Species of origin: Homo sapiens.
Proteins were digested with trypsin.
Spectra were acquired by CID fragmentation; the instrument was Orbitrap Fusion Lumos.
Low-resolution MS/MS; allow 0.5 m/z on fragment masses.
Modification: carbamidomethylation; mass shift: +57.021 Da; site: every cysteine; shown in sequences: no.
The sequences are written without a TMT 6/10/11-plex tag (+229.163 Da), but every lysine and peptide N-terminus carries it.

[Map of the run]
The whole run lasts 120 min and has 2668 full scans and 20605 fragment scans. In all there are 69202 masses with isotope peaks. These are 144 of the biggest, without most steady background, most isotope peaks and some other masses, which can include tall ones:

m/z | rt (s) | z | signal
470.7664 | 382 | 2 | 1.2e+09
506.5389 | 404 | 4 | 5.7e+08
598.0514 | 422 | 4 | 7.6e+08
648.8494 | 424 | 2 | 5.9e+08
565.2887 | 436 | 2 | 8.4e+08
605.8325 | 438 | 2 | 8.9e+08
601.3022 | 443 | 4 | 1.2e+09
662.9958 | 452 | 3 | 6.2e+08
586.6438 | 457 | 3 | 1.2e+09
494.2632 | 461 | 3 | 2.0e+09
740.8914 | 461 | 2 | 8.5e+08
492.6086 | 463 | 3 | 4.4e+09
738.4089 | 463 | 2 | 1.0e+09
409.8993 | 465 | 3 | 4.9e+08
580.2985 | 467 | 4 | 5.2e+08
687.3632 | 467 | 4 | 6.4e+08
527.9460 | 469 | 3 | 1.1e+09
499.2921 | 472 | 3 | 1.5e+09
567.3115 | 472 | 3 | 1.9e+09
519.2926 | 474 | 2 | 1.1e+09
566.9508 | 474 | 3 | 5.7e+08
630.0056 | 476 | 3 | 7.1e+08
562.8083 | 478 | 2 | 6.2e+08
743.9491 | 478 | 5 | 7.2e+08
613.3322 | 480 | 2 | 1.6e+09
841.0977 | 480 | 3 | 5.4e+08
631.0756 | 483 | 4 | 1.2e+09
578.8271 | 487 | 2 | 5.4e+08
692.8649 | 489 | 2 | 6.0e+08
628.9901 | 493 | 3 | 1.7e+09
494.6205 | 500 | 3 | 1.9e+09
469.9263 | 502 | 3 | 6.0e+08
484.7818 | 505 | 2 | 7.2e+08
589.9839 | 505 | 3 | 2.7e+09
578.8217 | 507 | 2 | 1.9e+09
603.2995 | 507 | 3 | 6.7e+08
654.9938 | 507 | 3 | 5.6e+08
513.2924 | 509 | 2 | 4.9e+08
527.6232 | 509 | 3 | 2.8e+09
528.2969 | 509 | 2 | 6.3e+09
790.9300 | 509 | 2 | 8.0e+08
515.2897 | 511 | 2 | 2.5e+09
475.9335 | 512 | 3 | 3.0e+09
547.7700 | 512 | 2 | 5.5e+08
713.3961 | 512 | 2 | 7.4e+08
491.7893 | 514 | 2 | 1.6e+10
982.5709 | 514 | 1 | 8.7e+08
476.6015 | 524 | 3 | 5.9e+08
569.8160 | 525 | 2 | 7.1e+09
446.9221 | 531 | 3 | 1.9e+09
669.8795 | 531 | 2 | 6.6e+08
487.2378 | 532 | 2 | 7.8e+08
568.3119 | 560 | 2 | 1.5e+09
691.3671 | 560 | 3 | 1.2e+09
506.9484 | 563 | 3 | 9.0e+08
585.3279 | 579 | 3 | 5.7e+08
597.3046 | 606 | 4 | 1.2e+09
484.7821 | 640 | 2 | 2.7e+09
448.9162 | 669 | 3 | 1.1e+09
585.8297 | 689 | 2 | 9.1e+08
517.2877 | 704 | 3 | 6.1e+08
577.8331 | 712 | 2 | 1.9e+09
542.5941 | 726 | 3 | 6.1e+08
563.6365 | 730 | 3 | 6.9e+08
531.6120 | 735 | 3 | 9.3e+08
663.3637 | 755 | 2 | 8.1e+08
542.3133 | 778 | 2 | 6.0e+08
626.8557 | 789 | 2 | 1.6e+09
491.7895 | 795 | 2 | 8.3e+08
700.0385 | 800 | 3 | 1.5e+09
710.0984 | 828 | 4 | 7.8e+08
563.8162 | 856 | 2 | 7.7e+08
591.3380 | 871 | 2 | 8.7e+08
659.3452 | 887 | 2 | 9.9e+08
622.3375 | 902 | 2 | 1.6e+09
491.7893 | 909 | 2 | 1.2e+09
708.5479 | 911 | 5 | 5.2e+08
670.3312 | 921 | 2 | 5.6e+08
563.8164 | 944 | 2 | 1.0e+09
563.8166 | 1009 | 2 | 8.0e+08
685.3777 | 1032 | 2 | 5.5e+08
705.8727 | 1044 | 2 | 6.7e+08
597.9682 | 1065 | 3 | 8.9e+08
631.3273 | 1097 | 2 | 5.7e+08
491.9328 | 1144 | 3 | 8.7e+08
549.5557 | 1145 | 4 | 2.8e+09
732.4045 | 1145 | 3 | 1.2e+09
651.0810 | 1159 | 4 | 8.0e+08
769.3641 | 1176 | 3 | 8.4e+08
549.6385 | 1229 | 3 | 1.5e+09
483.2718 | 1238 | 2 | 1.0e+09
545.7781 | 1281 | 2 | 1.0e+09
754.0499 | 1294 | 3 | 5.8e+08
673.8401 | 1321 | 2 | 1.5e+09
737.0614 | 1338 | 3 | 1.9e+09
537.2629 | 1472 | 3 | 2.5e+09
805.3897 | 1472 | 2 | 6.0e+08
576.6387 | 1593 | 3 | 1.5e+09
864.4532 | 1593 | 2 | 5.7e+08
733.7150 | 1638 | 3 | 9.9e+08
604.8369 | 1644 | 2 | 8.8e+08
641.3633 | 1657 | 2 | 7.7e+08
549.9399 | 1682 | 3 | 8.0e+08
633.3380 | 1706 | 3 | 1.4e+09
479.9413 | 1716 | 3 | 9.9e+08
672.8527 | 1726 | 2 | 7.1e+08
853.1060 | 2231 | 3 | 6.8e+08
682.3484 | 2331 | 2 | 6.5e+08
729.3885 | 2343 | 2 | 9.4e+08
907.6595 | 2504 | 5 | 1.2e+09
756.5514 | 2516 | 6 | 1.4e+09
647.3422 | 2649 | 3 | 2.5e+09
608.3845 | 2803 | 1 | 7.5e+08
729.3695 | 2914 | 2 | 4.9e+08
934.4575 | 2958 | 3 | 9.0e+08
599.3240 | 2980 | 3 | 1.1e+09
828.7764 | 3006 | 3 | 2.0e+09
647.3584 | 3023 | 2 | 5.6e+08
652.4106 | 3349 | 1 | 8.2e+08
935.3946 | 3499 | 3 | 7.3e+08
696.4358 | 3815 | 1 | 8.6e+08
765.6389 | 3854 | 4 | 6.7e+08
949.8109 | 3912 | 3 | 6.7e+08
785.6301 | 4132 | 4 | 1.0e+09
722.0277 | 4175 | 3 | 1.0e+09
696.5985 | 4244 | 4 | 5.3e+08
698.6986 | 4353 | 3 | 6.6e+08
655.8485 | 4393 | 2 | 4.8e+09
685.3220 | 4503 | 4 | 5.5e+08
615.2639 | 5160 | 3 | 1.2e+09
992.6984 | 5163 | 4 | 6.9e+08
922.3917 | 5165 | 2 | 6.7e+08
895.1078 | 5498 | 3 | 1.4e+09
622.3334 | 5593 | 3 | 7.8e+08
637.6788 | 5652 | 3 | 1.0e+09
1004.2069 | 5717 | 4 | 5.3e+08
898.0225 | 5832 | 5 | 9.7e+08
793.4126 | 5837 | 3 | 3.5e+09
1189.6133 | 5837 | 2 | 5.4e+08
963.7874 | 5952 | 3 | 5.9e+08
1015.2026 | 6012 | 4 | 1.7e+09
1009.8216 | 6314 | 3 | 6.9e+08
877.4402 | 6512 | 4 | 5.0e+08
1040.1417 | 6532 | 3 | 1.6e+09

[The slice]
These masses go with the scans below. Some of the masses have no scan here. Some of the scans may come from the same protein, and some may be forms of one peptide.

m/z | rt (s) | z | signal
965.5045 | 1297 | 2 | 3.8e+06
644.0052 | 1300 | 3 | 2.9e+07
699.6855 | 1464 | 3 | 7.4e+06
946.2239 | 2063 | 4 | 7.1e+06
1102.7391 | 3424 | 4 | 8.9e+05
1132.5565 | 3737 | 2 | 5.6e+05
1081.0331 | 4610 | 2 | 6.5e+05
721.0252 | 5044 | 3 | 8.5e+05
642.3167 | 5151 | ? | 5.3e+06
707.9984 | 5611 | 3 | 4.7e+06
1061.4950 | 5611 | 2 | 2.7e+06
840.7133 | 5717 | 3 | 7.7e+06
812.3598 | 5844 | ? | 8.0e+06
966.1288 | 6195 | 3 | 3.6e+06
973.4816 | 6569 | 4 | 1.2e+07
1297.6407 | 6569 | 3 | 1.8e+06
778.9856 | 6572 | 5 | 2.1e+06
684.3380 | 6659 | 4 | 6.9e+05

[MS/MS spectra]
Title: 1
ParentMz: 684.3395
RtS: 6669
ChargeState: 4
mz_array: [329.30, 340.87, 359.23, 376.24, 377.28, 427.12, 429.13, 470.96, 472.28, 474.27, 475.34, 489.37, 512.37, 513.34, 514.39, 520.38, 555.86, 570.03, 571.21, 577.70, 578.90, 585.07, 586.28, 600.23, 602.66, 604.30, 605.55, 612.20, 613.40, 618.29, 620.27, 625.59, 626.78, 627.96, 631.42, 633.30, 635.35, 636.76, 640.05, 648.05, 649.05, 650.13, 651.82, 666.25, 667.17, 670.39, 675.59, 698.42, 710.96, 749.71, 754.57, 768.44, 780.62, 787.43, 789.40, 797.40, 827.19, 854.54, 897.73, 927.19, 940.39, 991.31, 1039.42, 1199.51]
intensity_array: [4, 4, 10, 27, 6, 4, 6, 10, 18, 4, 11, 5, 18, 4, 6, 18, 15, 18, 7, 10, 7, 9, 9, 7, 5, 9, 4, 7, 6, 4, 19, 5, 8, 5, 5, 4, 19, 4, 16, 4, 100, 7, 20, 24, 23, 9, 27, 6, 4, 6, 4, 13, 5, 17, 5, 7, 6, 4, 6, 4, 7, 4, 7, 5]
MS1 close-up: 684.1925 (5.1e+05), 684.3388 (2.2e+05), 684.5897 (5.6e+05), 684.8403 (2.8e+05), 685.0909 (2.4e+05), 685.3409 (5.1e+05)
Assigned peaks: {"359.23": "y(1)-NH3", "376.24": "y(1)", "377.28": "y(1) M+1", "470.96": "b(6)^2+", "475.34": "y(2)", "586.28": "y(3)-H2O", "604.30": "y(3)", "640.05": "b(10)-H2O^2+", "649.05": "b(10)^2+", "670.39": "y(9)^2+", "698.42": "b(11)^2+", "768.44": "y(11)^2+", "827.19": "b(5)", "854.54": "y(13)^2+", "940.39": "b(6)", "1199.51": "b(9)"}
Sequence: SLDS[Phospho]DLSDGPVTVQEFMEVK, 65% or S[Phospho]LDSDLSDGPVTVQEFMEVK, 25%
From: ARF GTPase-activating protein GIT2 (GIT2, Q14161)

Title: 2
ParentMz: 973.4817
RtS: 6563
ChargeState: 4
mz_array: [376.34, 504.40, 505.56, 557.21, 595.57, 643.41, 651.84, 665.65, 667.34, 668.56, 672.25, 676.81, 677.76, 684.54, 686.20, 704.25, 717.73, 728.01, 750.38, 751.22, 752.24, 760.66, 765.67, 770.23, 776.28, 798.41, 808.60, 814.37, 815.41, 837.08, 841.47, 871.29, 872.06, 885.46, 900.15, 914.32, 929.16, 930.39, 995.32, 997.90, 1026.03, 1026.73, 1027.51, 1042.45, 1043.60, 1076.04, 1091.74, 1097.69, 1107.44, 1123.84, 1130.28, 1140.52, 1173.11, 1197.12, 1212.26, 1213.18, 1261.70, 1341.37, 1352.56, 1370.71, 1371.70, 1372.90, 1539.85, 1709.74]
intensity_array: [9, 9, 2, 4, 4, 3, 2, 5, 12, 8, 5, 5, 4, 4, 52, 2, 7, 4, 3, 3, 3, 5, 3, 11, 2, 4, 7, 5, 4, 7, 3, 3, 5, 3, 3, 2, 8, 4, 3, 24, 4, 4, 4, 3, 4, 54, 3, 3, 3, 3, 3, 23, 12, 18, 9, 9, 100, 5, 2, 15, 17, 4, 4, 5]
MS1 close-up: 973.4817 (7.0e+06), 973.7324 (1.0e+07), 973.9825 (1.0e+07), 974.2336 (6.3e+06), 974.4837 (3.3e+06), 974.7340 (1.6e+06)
Assigned peaks: {"376.34": "y(1)", "504.40": "y(2)", "505.56": "y(2) M+1", "557.21": "b(3)", "667.34": "y(3)", "672.25": "b(4)", "686.20": "y(9)^2+", "750.38": "y(10)^2+", "770.23": "b(11)-H3PO4^2+", "814.37": "y(4)", "914.32": "b(6)", "997.90": "b(12)^2+", "1026.03": "b(13)^2+", "1026.73": "b(14)-H3PO4^2+", "1042.45": "b(7)", "1140.52": "b(15)^2+", "1212.26": "b(17)-H3PO4^2+", "1352.56": "y(9)-H2O", "1370.71": "y(9)"}
Sequence: DVLDIEQFS[Phospho]T[Phospho]VKGVELEPTDQDFYQK, 99%
From: Isoform GRK6B of G protein-coupled receptor kinase 6 (GRK6, P43250-2) (or a close relative)

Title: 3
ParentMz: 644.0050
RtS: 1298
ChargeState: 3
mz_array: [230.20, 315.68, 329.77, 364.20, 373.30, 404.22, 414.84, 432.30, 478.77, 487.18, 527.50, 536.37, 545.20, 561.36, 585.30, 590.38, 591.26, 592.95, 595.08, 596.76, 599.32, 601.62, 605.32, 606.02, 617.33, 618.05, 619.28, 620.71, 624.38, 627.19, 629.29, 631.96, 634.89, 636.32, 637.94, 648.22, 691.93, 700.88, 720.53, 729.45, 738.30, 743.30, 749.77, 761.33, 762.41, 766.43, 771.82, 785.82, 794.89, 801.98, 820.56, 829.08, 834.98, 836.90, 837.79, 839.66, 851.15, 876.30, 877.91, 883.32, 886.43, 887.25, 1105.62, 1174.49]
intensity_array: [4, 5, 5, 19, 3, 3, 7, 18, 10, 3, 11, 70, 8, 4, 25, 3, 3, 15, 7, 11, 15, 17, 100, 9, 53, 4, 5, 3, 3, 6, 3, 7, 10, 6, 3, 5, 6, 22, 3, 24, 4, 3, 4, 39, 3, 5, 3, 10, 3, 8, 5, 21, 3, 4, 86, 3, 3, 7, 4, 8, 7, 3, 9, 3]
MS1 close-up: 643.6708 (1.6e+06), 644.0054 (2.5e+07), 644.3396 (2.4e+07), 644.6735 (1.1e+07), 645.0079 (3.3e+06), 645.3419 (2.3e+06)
Assigned peaks: {"329.77": "b(2)^2+", "364.20": "b(3)-H3PO4^2+", "414.84": "b(4)-H3PO4^2+", "432.30": "y(4)", "478.77": "b(5)-H3PO4^2+", "536.37": "b(6)-H3PO4^2+", "561.36": "y(5)", "585.30": "b(6)^2+", "592.95": "b(7)-H3PO4^2+", "636.32": "b(8)-H3PO4^2+", "648.22": "y(6)", "700.88": "b(9)-H3PO4^2+", "729.45": "b(10)-H3PO4^2+", "761.33": "y(7)", "762.41": "y(7) M+1", "766.43": "y(12)-H3PO4^2+", "785.82": "b(11)-H3PO4^2+", "834.98": "b(11)^2+", "1105.62": "y(10)"}
Sequence: AKS[Phospho]TQDLSEGISR, 95%
From: A-kinase anchor protein 5 (AKAP5, P24588)

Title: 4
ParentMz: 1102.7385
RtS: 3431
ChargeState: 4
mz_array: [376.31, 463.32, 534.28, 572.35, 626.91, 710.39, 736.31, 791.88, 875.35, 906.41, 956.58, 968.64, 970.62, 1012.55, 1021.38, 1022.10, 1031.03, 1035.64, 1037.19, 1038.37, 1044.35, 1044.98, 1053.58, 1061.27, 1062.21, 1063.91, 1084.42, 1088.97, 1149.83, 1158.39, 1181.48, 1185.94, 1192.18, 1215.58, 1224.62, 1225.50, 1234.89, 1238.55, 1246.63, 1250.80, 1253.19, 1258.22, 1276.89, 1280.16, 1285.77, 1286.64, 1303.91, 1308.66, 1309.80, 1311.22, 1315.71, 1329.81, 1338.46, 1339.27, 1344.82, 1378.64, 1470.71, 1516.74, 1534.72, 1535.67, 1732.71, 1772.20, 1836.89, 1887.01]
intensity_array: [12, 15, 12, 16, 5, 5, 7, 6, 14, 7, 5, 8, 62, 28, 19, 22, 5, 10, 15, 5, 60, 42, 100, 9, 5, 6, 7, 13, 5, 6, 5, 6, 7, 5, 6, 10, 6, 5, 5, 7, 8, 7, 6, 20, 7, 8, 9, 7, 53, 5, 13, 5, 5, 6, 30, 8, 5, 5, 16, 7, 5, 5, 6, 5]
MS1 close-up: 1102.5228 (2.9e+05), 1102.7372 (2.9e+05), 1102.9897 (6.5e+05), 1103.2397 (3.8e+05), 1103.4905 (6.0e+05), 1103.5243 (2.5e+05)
Assigned peaks: {"376.31": "y(1)", "463.32": "y(2)", "534.28": "y(3)", "626.91": "b(9)^2+", "736.31": "y(5)", "791.88": "b(12)^2+", "906.41": "b(14)^2+", "970.62": "b(15)^2+", "1215.58": "b(19)^2+", "1224.62": "a(9)", "1225.50": "y(20)-H2O^2+", "1308.66": "b(21)^2+", "1309.80": "y(10)", "1378.64": "b(23)-H3PO4^2+", "1470.71": "y(24)^2+", "1534.72": "y(25)^2+", "1887.01": "b(31)^2+"}
Sequence: TINNQHSVESQDNDQPDYDSVAS[Phospho]DEDTDLETTASK at M+1, 50% or TINNQHSVESQDNDQPDYDSVASDEDT[Phospho]DLETTASK at M+1, 15% or TINNQHSVESQDNDQPDYDSVASDEDTDLET[Phospho]TASK at M+1, 10% or TINNQHSVESQDNDQPDYDSVASDEDTDLETT[Phospho]ASK at M+1, 10%
From: ARF GTPase-activating protein GIT2 (GIT2, Q14161)

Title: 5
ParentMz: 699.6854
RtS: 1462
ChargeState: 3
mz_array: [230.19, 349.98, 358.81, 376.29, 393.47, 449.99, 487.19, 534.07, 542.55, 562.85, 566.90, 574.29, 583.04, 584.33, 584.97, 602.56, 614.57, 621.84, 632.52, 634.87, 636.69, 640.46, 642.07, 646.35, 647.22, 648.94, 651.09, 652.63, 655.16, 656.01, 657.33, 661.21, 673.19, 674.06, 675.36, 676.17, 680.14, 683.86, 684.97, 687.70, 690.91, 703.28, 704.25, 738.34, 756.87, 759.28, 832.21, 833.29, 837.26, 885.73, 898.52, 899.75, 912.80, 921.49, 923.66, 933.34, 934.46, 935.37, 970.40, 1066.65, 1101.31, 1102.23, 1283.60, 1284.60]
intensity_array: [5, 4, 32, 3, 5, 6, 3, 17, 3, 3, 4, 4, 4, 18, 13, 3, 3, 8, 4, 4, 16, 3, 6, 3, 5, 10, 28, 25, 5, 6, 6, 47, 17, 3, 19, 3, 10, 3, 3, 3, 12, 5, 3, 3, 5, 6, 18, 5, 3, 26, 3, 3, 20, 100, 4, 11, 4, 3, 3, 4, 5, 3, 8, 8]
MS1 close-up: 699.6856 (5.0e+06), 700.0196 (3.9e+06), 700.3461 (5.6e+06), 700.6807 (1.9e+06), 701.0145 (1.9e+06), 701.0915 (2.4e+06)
Assigned peaks: {"358.81": "y(4)^2+", "393.47": "y(5)-H3PO4^2+", "449.99": "y(6)-H3PO4^2+", "487.19": "b(2)", "534.07": "y(8)-H3PO4^2+ or y(7)^2+", "574.29": "b(3)", "583.04": "y(8)^2+", "584.33": "y(9)-H3PO4^2+", "648.94": "y(10)-H3PO4^2+", "675.36": "a(4)", "690.91": "b(11)-H3PO4^2+", "703.28": "b(4)", "704.25": "b(4) M+1", "756.87": "y(12)-H3PO4^2+", "832.21": "b(5)", "833.29": "b(5) M+1", "885.73": "y(13)^2+", "898.52": "y(6)-H3PO4", "912.80": "b(13)-H3PO4^2+", "933.34": "b(6)", "934.46": "b(6) M+1", "1066.65": "y(8)-H3PO4", "1283.60": "b(10)-H3PO4", "1284.60": "b(10)-H3PO4 M+1"}
Sequence: PCSEETPAIS[Phospho]PSKR, 90% or PCSEETPAISPS[Phospho]KR, 10%
From: Isoform 2 of Deoxyuridine 5'-triphosphate nucleotidohydrolase, mitochondrial (DUT, P33316-2)

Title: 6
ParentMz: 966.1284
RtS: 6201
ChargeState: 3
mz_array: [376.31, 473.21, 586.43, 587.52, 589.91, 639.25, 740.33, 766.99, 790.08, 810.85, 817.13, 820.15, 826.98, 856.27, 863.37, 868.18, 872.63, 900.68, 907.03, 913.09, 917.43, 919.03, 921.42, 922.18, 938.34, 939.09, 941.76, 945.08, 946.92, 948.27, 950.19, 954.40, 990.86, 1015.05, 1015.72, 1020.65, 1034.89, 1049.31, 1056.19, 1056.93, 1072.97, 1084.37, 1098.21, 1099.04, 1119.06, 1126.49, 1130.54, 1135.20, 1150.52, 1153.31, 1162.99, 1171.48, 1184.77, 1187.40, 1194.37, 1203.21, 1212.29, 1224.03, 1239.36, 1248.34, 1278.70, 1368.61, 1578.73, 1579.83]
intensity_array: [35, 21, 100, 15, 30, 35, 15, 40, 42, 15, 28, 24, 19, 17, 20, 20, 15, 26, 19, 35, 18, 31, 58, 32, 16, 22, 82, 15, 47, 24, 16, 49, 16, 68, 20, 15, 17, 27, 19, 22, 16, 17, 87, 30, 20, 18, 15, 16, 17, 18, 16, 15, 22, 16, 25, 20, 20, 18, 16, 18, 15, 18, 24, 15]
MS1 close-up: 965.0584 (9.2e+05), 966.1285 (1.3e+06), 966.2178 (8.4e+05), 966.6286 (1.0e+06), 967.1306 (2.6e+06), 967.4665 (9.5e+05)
Assigned peaks: {"376.31": "y(1)", "586.43": "y(3)", "587.52": "y(3) M+1", "589.91": "b(8)^2+", "639.25": "b(9)^2+", "740.33": "b(11)^2+", "766.99": "y(11)^2+", "790.08": "b(12)^2+", "810.85": "y(12)^2+ or y(13)-H3PO4^2+", "863.37": "b(13)^2+", "907.03": "b(14)^2+", "921.42": "b(6)", "1015.05": "b(16)^2+", "1150.52": "a(8)", "1171.48": "y(8)", "1212.29": "b(20)-H3PO4^2+", "1578.73": "b(12)", "1579.83": "b(12) M+1"}
Sequence: MQEAMTQEVSDVFSDTTT[Phospho]PIK, 80% or MQEAMTQEVSDVFSDTT[Phospho]TPIK, 10%
From: Vinculin (VCL, P18206)

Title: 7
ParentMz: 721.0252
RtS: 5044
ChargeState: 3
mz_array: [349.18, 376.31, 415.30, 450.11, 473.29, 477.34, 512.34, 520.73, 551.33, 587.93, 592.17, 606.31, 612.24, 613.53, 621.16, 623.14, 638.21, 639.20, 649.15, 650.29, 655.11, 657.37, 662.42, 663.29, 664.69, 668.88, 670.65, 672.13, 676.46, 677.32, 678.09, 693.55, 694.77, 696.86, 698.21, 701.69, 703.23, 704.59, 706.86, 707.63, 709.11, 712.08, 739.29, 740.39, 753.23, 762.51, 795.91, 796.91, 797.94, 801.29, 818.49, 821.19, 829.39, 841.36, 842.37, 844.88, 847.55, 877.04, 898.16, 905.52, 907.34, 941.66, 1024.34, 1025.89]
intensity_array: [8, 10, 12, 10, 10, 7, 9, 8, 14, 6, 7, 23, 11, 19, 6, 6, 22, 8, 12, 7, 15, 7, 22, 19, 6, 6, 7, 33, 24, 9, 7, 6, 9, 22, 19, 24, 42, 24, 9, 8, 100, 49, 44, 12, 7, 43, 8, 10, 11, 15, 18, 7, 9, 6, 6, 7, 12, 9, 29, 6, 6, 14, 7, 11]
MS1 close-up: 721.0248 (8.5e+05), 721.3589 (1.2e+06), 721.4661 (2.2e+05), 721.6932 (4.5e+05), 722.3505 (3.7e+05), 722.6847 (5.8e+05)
Assigned peaks: {"349.18": "y(3)", "450.11": "y(4)", "477.34": "y(9)^2+", "520.73": "y(10)^2+", "551.33": "y(5)", "612.24": "b(4)", "613.53": "b(10)-H3PO4^2+", "621.16": "y(6)-NH3", "638.21": "y(6)", "639.20": "y(6) M+1", "662.42": "b(10)^2+", "712.08": "b(11)^2+", "739.29": "y(7)", "740.39": "y(7) M+1", "762.51": "b(12)^2+", "796.91": "b(13)-H2O^2+", "841.36": "b(6)", "847.55": "b(14)-H2O^2+"}
Sequence: VALVNDS[Phospho]LSDVTSTTSSR, 80% or VALVNDSLS[Phospho]DVTSTTSSR, 20%
From: Zinc finger CCCH-type antiviral protein 1 (ZC3HAV1, Q7Z2W4)

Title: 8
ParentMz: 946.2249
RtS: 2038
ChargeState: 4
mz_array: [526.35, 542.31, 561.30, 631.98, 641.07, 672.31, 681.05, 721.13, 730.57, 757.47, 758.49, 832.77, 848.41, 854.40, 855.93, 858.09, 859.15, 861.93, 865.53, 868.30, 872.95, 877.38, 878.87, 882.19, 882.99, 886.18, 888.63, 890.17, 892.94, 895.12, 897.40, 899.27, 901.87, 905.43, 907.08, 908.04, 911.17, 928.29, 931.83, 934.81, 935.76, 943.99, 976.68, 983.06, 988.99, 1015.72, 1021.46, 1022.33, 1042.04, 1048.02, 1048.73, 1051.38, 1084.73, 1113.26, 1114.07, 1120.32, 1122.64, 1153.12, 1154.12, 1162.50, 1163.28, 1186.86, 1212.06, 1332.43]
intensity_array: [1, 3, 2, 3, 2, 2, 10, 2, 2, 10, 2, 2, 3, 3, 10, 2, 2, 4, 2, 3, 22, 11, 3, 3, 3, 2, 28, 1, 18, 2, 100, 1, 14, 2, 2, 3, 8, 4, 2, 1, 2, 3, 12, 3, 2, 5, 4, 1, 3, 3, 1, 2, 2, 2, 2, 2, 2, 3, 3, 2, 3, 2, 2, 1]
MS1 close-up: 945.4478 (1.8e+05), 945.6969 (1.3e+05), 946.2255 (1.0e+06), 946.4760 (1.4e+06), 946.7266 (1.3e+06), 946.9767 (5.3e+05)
Assigned peaks: {"542.31": "b(3)-H3PO4", "631.98": "b(10)-H3PO4^2+", "681.05": "b(10)^2+ or y(14)^3+", "757.47": "y(5)", "872.95": "y(20)-H2O^3+", "877.38": "b(6)-H2O", "888.63": "b(21)-H3PO4^3+", "908.04": "y(13)-H3PO4^2+", "976.68": "b(23)-H3PO4^3+", "1021.46": "y(7)", "1022.33": "y(7) M+1", "1048.02": "b(17)^2+", "1153.12": "y(17)-H2O^2+"}
Sequence: RSS[Phospho]PSARPPDVPGQQPQAAKS[Phospho]PS[Phospho]PVQGK, 70% or RS[Phospho]SPSARPPDVPGQQPQAAKS[Phospho]PS[Phospho]PVQGK, 20% or RSSPS[Phospho]ARPPDVPGQQPQAAKS[Phospho]PS[Phospho]PVQGK, 10%
From: E3 ubiquitin-protein ligase ZFP91 (ZFP91, Q96JP5)

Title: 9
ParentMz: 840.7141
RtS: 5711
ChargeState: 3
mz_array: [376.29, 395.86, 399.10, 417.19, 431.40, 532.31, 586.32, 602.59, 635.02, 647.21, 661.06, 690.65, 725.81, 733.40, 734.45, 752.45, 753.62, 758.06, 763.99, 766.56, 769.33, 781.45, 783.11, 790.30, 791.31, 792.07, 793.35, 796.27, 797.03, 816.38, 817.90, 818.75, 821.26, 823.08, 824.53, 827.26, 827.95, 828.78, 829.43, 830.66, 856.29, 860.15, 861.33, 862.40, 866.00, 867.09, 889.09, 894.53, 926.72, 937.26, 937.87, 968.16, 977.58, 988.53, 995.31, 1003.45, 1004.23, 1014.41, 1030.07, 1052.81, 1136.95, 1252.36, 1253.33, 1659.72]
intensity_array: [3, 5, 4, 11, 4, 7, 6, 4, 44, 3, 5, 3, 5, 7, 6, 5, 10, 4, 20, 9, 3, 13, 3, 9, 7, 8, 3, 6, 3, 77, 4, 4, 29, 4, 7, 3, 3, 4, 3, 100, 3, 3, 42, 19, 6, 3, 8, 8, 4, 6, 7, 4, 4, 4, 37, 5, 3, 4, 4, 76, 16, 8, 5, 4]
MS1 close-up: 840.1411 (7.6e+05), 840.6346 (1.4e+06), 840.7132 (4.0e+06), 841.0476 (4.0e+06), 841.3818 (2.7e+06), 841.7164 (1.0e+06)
Assigned peaks: {"399.10": "y(4)-H2O", "417.19": "y(4)", "532.31": "y(5)", "586.32": "b(4)", "635.02": "b(11)^2+", "647.21": "y(6)", "733.40": "b(5)", "753.62": "y(13)^2+", "766.56": "b(14)-H3PO4^2+", "781.45": "y(15)-H3PO4^2+", "790.30": "b(6)", "821.26": "y(15)-H2O^2+", "830.66": "y(15)^2+", "861.33": "b(7)", "862.40": "b(7) M+1", "866.00": "y(16)^2+", "894.53": "y(17)^2+", "968.16": "y(18)^2+", "995.31": "b(17)^2+", "1052.81": "b(18)^2+", "1136.95": "b(20)^2+", "1252.36": "y(11)", "1253.33": "y(11) M+1", "1659.72": "y(15)"}
Sequence: GDLAFGAPGPRPPS[Phospho]PFDDPADD, 99%
From: Mediator of RNA polymerase II transcription subunit 12 (MED12, Q93074)

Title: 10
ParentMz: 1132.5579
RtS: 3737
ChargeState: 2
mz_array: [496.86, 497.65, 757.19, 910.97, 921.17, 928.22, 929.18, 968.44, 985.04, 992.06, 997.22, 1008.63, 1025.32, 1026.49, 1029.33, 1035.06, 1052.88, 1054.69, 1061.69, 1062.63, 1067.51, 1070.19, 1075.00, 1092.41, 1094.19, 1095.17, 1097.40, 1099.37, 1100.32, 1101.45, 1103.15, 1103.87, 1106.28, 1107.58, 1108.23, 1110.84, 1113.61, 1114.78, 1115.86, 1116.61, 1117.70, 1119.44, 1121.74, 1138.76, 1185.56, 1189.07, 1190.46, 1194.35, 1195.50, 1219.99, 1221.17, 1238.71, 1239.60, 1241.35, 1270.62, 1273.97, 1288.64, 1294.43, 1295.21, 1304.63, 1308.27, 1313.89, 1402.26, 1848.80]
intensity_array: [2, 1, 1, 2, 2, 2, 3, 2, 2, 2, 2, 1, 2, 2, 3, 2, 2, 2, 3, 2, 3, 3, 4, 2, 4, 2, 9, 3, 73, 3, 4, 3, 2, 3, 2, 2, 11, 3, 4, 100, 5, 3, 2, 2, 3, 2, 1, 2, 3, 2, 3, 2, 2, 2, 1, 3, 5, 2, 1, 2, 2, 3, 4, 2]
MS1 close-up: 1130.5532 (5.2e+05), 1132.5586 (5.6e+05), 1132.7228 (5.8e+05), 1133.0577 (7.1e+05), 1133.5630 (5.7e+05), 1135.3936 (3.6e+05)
Assigned peaks: {"928.22": "y(9)-H3PO4", "929.18": "y(8)", "1029.33": "y(10)-H3PO4", "1119.44": "b(11)-H2O", "1238.71": "b(12)", "1239.60": "b(12) M+1"}
Sequence: SPSGGAAGPLLTPSQS[Phospho]LDGSR, 25% or SPSGGAAGPLLTPS[Phospho]QSLDGSR, 20% or SPSGGAAGPLLTPSQSLDGS[Phospho]R, 15% or another sequence or form, 40%
From: BTB/POZ domain-containing protein KCTD12 (KCTD12, Q96CX2), if the peptide is right

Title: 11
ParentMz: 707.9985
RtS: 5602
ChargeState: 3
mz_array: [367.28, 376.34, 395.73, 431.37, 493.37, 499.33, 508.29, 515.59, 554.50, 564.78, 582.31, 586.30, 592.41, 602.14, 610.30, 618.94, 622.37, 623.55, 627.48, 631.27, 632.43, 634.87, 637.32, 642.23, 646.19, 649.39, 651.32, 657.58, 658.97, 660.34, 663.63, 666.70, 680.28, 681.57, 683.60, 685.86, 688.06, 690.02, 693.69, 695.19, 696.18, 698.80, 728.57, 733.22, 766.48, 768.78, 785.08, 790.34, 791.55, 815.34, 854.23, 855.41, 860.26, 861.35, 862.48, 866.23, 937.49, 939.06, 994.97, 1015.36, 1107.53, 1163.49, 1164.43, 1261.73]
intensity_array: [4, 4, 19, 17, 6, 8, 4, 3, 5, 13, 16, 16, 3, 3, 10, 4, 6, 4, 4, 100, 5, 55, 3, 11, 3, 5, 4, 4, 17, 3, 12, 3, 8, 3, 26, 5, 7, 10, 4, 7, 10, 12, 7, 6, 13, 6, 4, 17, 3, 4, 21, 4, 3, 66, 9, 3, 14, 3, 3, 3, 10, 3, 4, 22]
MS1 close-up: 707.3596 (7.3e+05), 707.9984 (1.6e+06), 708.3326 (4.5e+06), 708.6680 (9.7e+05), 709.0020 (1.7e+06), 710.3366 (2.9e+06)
Relative to scan 9, this peptide measures about 398.15 Da lighter. The peaks in common include scan 9's b(4), b(5), b(6), b(11)^2+ and b(17)^2+. Shifted by that mass, divided by the ion's charge: scan 9's b(20)^2+ to 937.49 (b(16)^2+ here), y(11) to 854.23 (y(7) here), y(15)^2+ to 631.27 (y(11)^2+ here), y(16)^2+ to 666.70 (y(12)^2+ here), y(17)^2+ to 695.19 (y(13)^2+ here).
Assigned peaks: {"431.37": "b(7)^2+", "508.29": "b(9)^2+", "582.31": "y(11)-H3PO4^2+", "586.30": "b(4)", "631.27": "y(11)^2+", "634.87": "b(11)^2+", "642.23": "y(5)-H2O", "666.70": "y(12)^2+", "683.60": "b(12)^2+", "695.19": "y(13)^2+", "733.22": "b(5)", "766.48": "b(14)-H3PO4^2+", "768.78": "y(14)^2+", "790.34": "b(6)", "854.23": "y(7)", "855.41": "y(7) M+1", "861.35": "b(7) or y(16)^2+", "937.49": "b(16)^2+", "994.97": "b(17)^2+", "1015.36": "b(9)", "1107.53": "y(9)", "1163.49": "y(11)-H3PO4", "1164.43": "y(10)"}
Sequence: GDLAFGAPGPRPPS[Phospho]PFDD, 99%
From: Mediator of RNA polymerase II transcription subunit 12 (MED12, Q93074)

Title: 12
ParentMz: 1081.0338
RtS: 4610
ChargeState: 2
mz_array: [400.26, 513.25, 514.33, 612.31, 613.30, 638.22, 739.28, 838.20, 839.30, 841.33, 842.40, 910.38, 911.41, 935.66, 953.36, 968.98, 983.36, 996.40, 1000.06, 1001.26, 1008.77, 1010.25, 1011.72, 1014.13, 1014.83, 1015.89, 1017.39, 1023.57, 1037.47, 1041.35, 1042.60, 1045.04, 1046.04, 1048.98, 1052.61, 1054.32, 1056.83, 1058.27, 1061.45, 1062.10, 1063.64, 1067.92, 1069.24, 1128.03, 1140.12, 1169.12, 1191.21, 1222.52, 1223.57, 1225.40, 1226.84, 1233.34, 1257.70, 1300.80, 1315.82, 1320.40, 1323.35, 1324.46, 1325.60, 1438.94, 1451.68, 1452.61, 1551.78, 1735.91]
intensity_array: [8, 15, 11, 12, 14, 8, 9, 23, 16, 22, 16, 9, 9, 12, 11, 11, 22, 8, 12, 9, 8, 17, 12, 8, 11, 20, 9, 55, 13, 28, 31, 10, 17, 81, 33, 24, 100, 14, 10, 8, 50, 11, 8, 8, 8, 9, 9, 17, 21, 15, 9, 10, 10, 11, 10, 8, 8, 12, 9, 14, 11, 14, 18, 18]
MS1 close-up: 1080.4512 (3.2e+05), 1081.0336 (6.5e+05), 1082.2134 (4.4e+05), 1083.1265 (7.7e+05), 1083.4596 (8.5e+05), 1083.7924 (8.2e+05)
Assigned peaks: {"400.26": "b(2)", "513.25": "b(3)", "612.31": "b(4)", "638.22": "y(6)", "739.28": "y(7)", "838.20": "y(8)", "839.30": "y(8) M+1", "841.33": "b(6)", "910.38": "b(7)-H2O", "953.36": "y(9)", "1023.57": "b(8)-H2O", "1041.35": "b(8)", "1222.52": "y(12)-H3PO4", "1225.40": "b(10)-H3PO4", "1233.34": "y(11)", "1320.40": "y(12)", "1323.35": "b(10)", "1324.46": "b(11)-H3PO4", "1325.60": "b(11)-H3PO4 M+1", "1451.68": "y(14)-H3PO4"}
Sequence: VALVNDSLS[Phospho]DVTSTTSSR, 90% or VALVNDS[Phospho]LSDVTSTTSSR, 5%
From: Zinc finger CCCH-type antiviral protein 1 (ZC3HAV1, Q7Z2W4)

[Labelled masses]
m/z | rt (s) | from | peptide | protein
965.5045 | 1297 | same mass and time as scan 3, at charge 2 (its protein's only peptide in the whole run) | AKS[Phospho]TQDLSEGISR | AKAP5 (rests on one peptide)
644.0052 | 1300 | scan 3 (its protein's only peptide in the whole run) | AKS[Phospho]TQDLSEGISR | AKAP5 (rests on one peptide)
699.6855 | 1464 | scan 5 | PCSEETPAIS[Phospho]PSKR (site uncertain) | DUT
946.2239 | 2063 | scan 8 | RSS[Phospho]PSARPPDVPGQQPQAAKS[Phospho]PS[Phospho]PVQGK (site uncertain) | ZFP91
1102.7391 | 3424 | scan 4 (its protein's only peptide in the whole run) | TINNQHSVESQDNDQPDYDSVAS[Phospho]DEDTDLETTASK at M+1 (site uncertain) | GIT2 (rests on one peptide)
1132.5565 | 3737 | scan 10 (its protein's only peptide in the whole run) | SPSGGAAGPLLTPSQS[Phospho]LDGSR (only a guess) | KCTD12, if the peptide is right (rests on one peptide)
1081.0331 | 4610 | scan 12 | VALVNDSLS[Phospho]DVTSTTSSR (site uncertain) | ZC3HAV1
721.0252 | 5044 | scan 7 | VALVNDS[Phospho]LSDVTSTTSSR (site uncertain) | ZC3HAV1
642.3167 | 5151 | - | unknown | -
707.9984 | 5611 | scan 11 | GDLAFGAPGPRPPS[Phospho]PFDD | MED12
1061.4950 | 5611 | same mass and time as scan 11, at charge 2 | GDLAFGAPGPRPPS[Phospho]PFDD | MED12
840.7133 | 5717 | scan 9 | GDLAFGAPGPRPPS[Phospho]PFDDPADD | MED12
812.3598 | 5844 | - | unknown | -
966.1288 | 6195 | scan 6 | MQEAMTQEVSDVFSDTTT[Phospho]PIK (site uncertain) | VCL
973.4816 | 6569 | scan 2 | DVLDIEQFS[Phospho]T[Phospho]VKGVELEPTDQDFYQK | GRK6 (or a close relative)
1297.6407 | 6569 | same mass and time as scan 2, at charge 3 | DVLDIEQFS[Phospho]T[Phospho]VKGVELEPTDQDFYQK | GRK6 (or a close relative)
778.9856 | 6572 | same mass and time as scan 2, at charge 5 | DVLDIEQFS[Phospho]T[Phospho]VKGVELEPTDQDFYQK | GRK6 (or a close relative)
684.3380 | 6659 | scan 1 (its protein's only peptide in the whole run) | SLDS[Phospho]DLSDGPVTVQEFMEVK (site uncertain) | GIT2 (rests on one peptide)

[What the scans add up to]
- Scans 1 and 4: 2 peptides of ARF GTPase-activating protein GIT2 (GIT2, Q14161). These scans cover residues 375-409 and 415-434 of its 759 residues.
- Scans 9 and 11: 2 peptides of Mediator of RNA polymerase II transcription subunit 12 (MED12, Q93074). These scans cover residues 622-643 of its 2177 residues.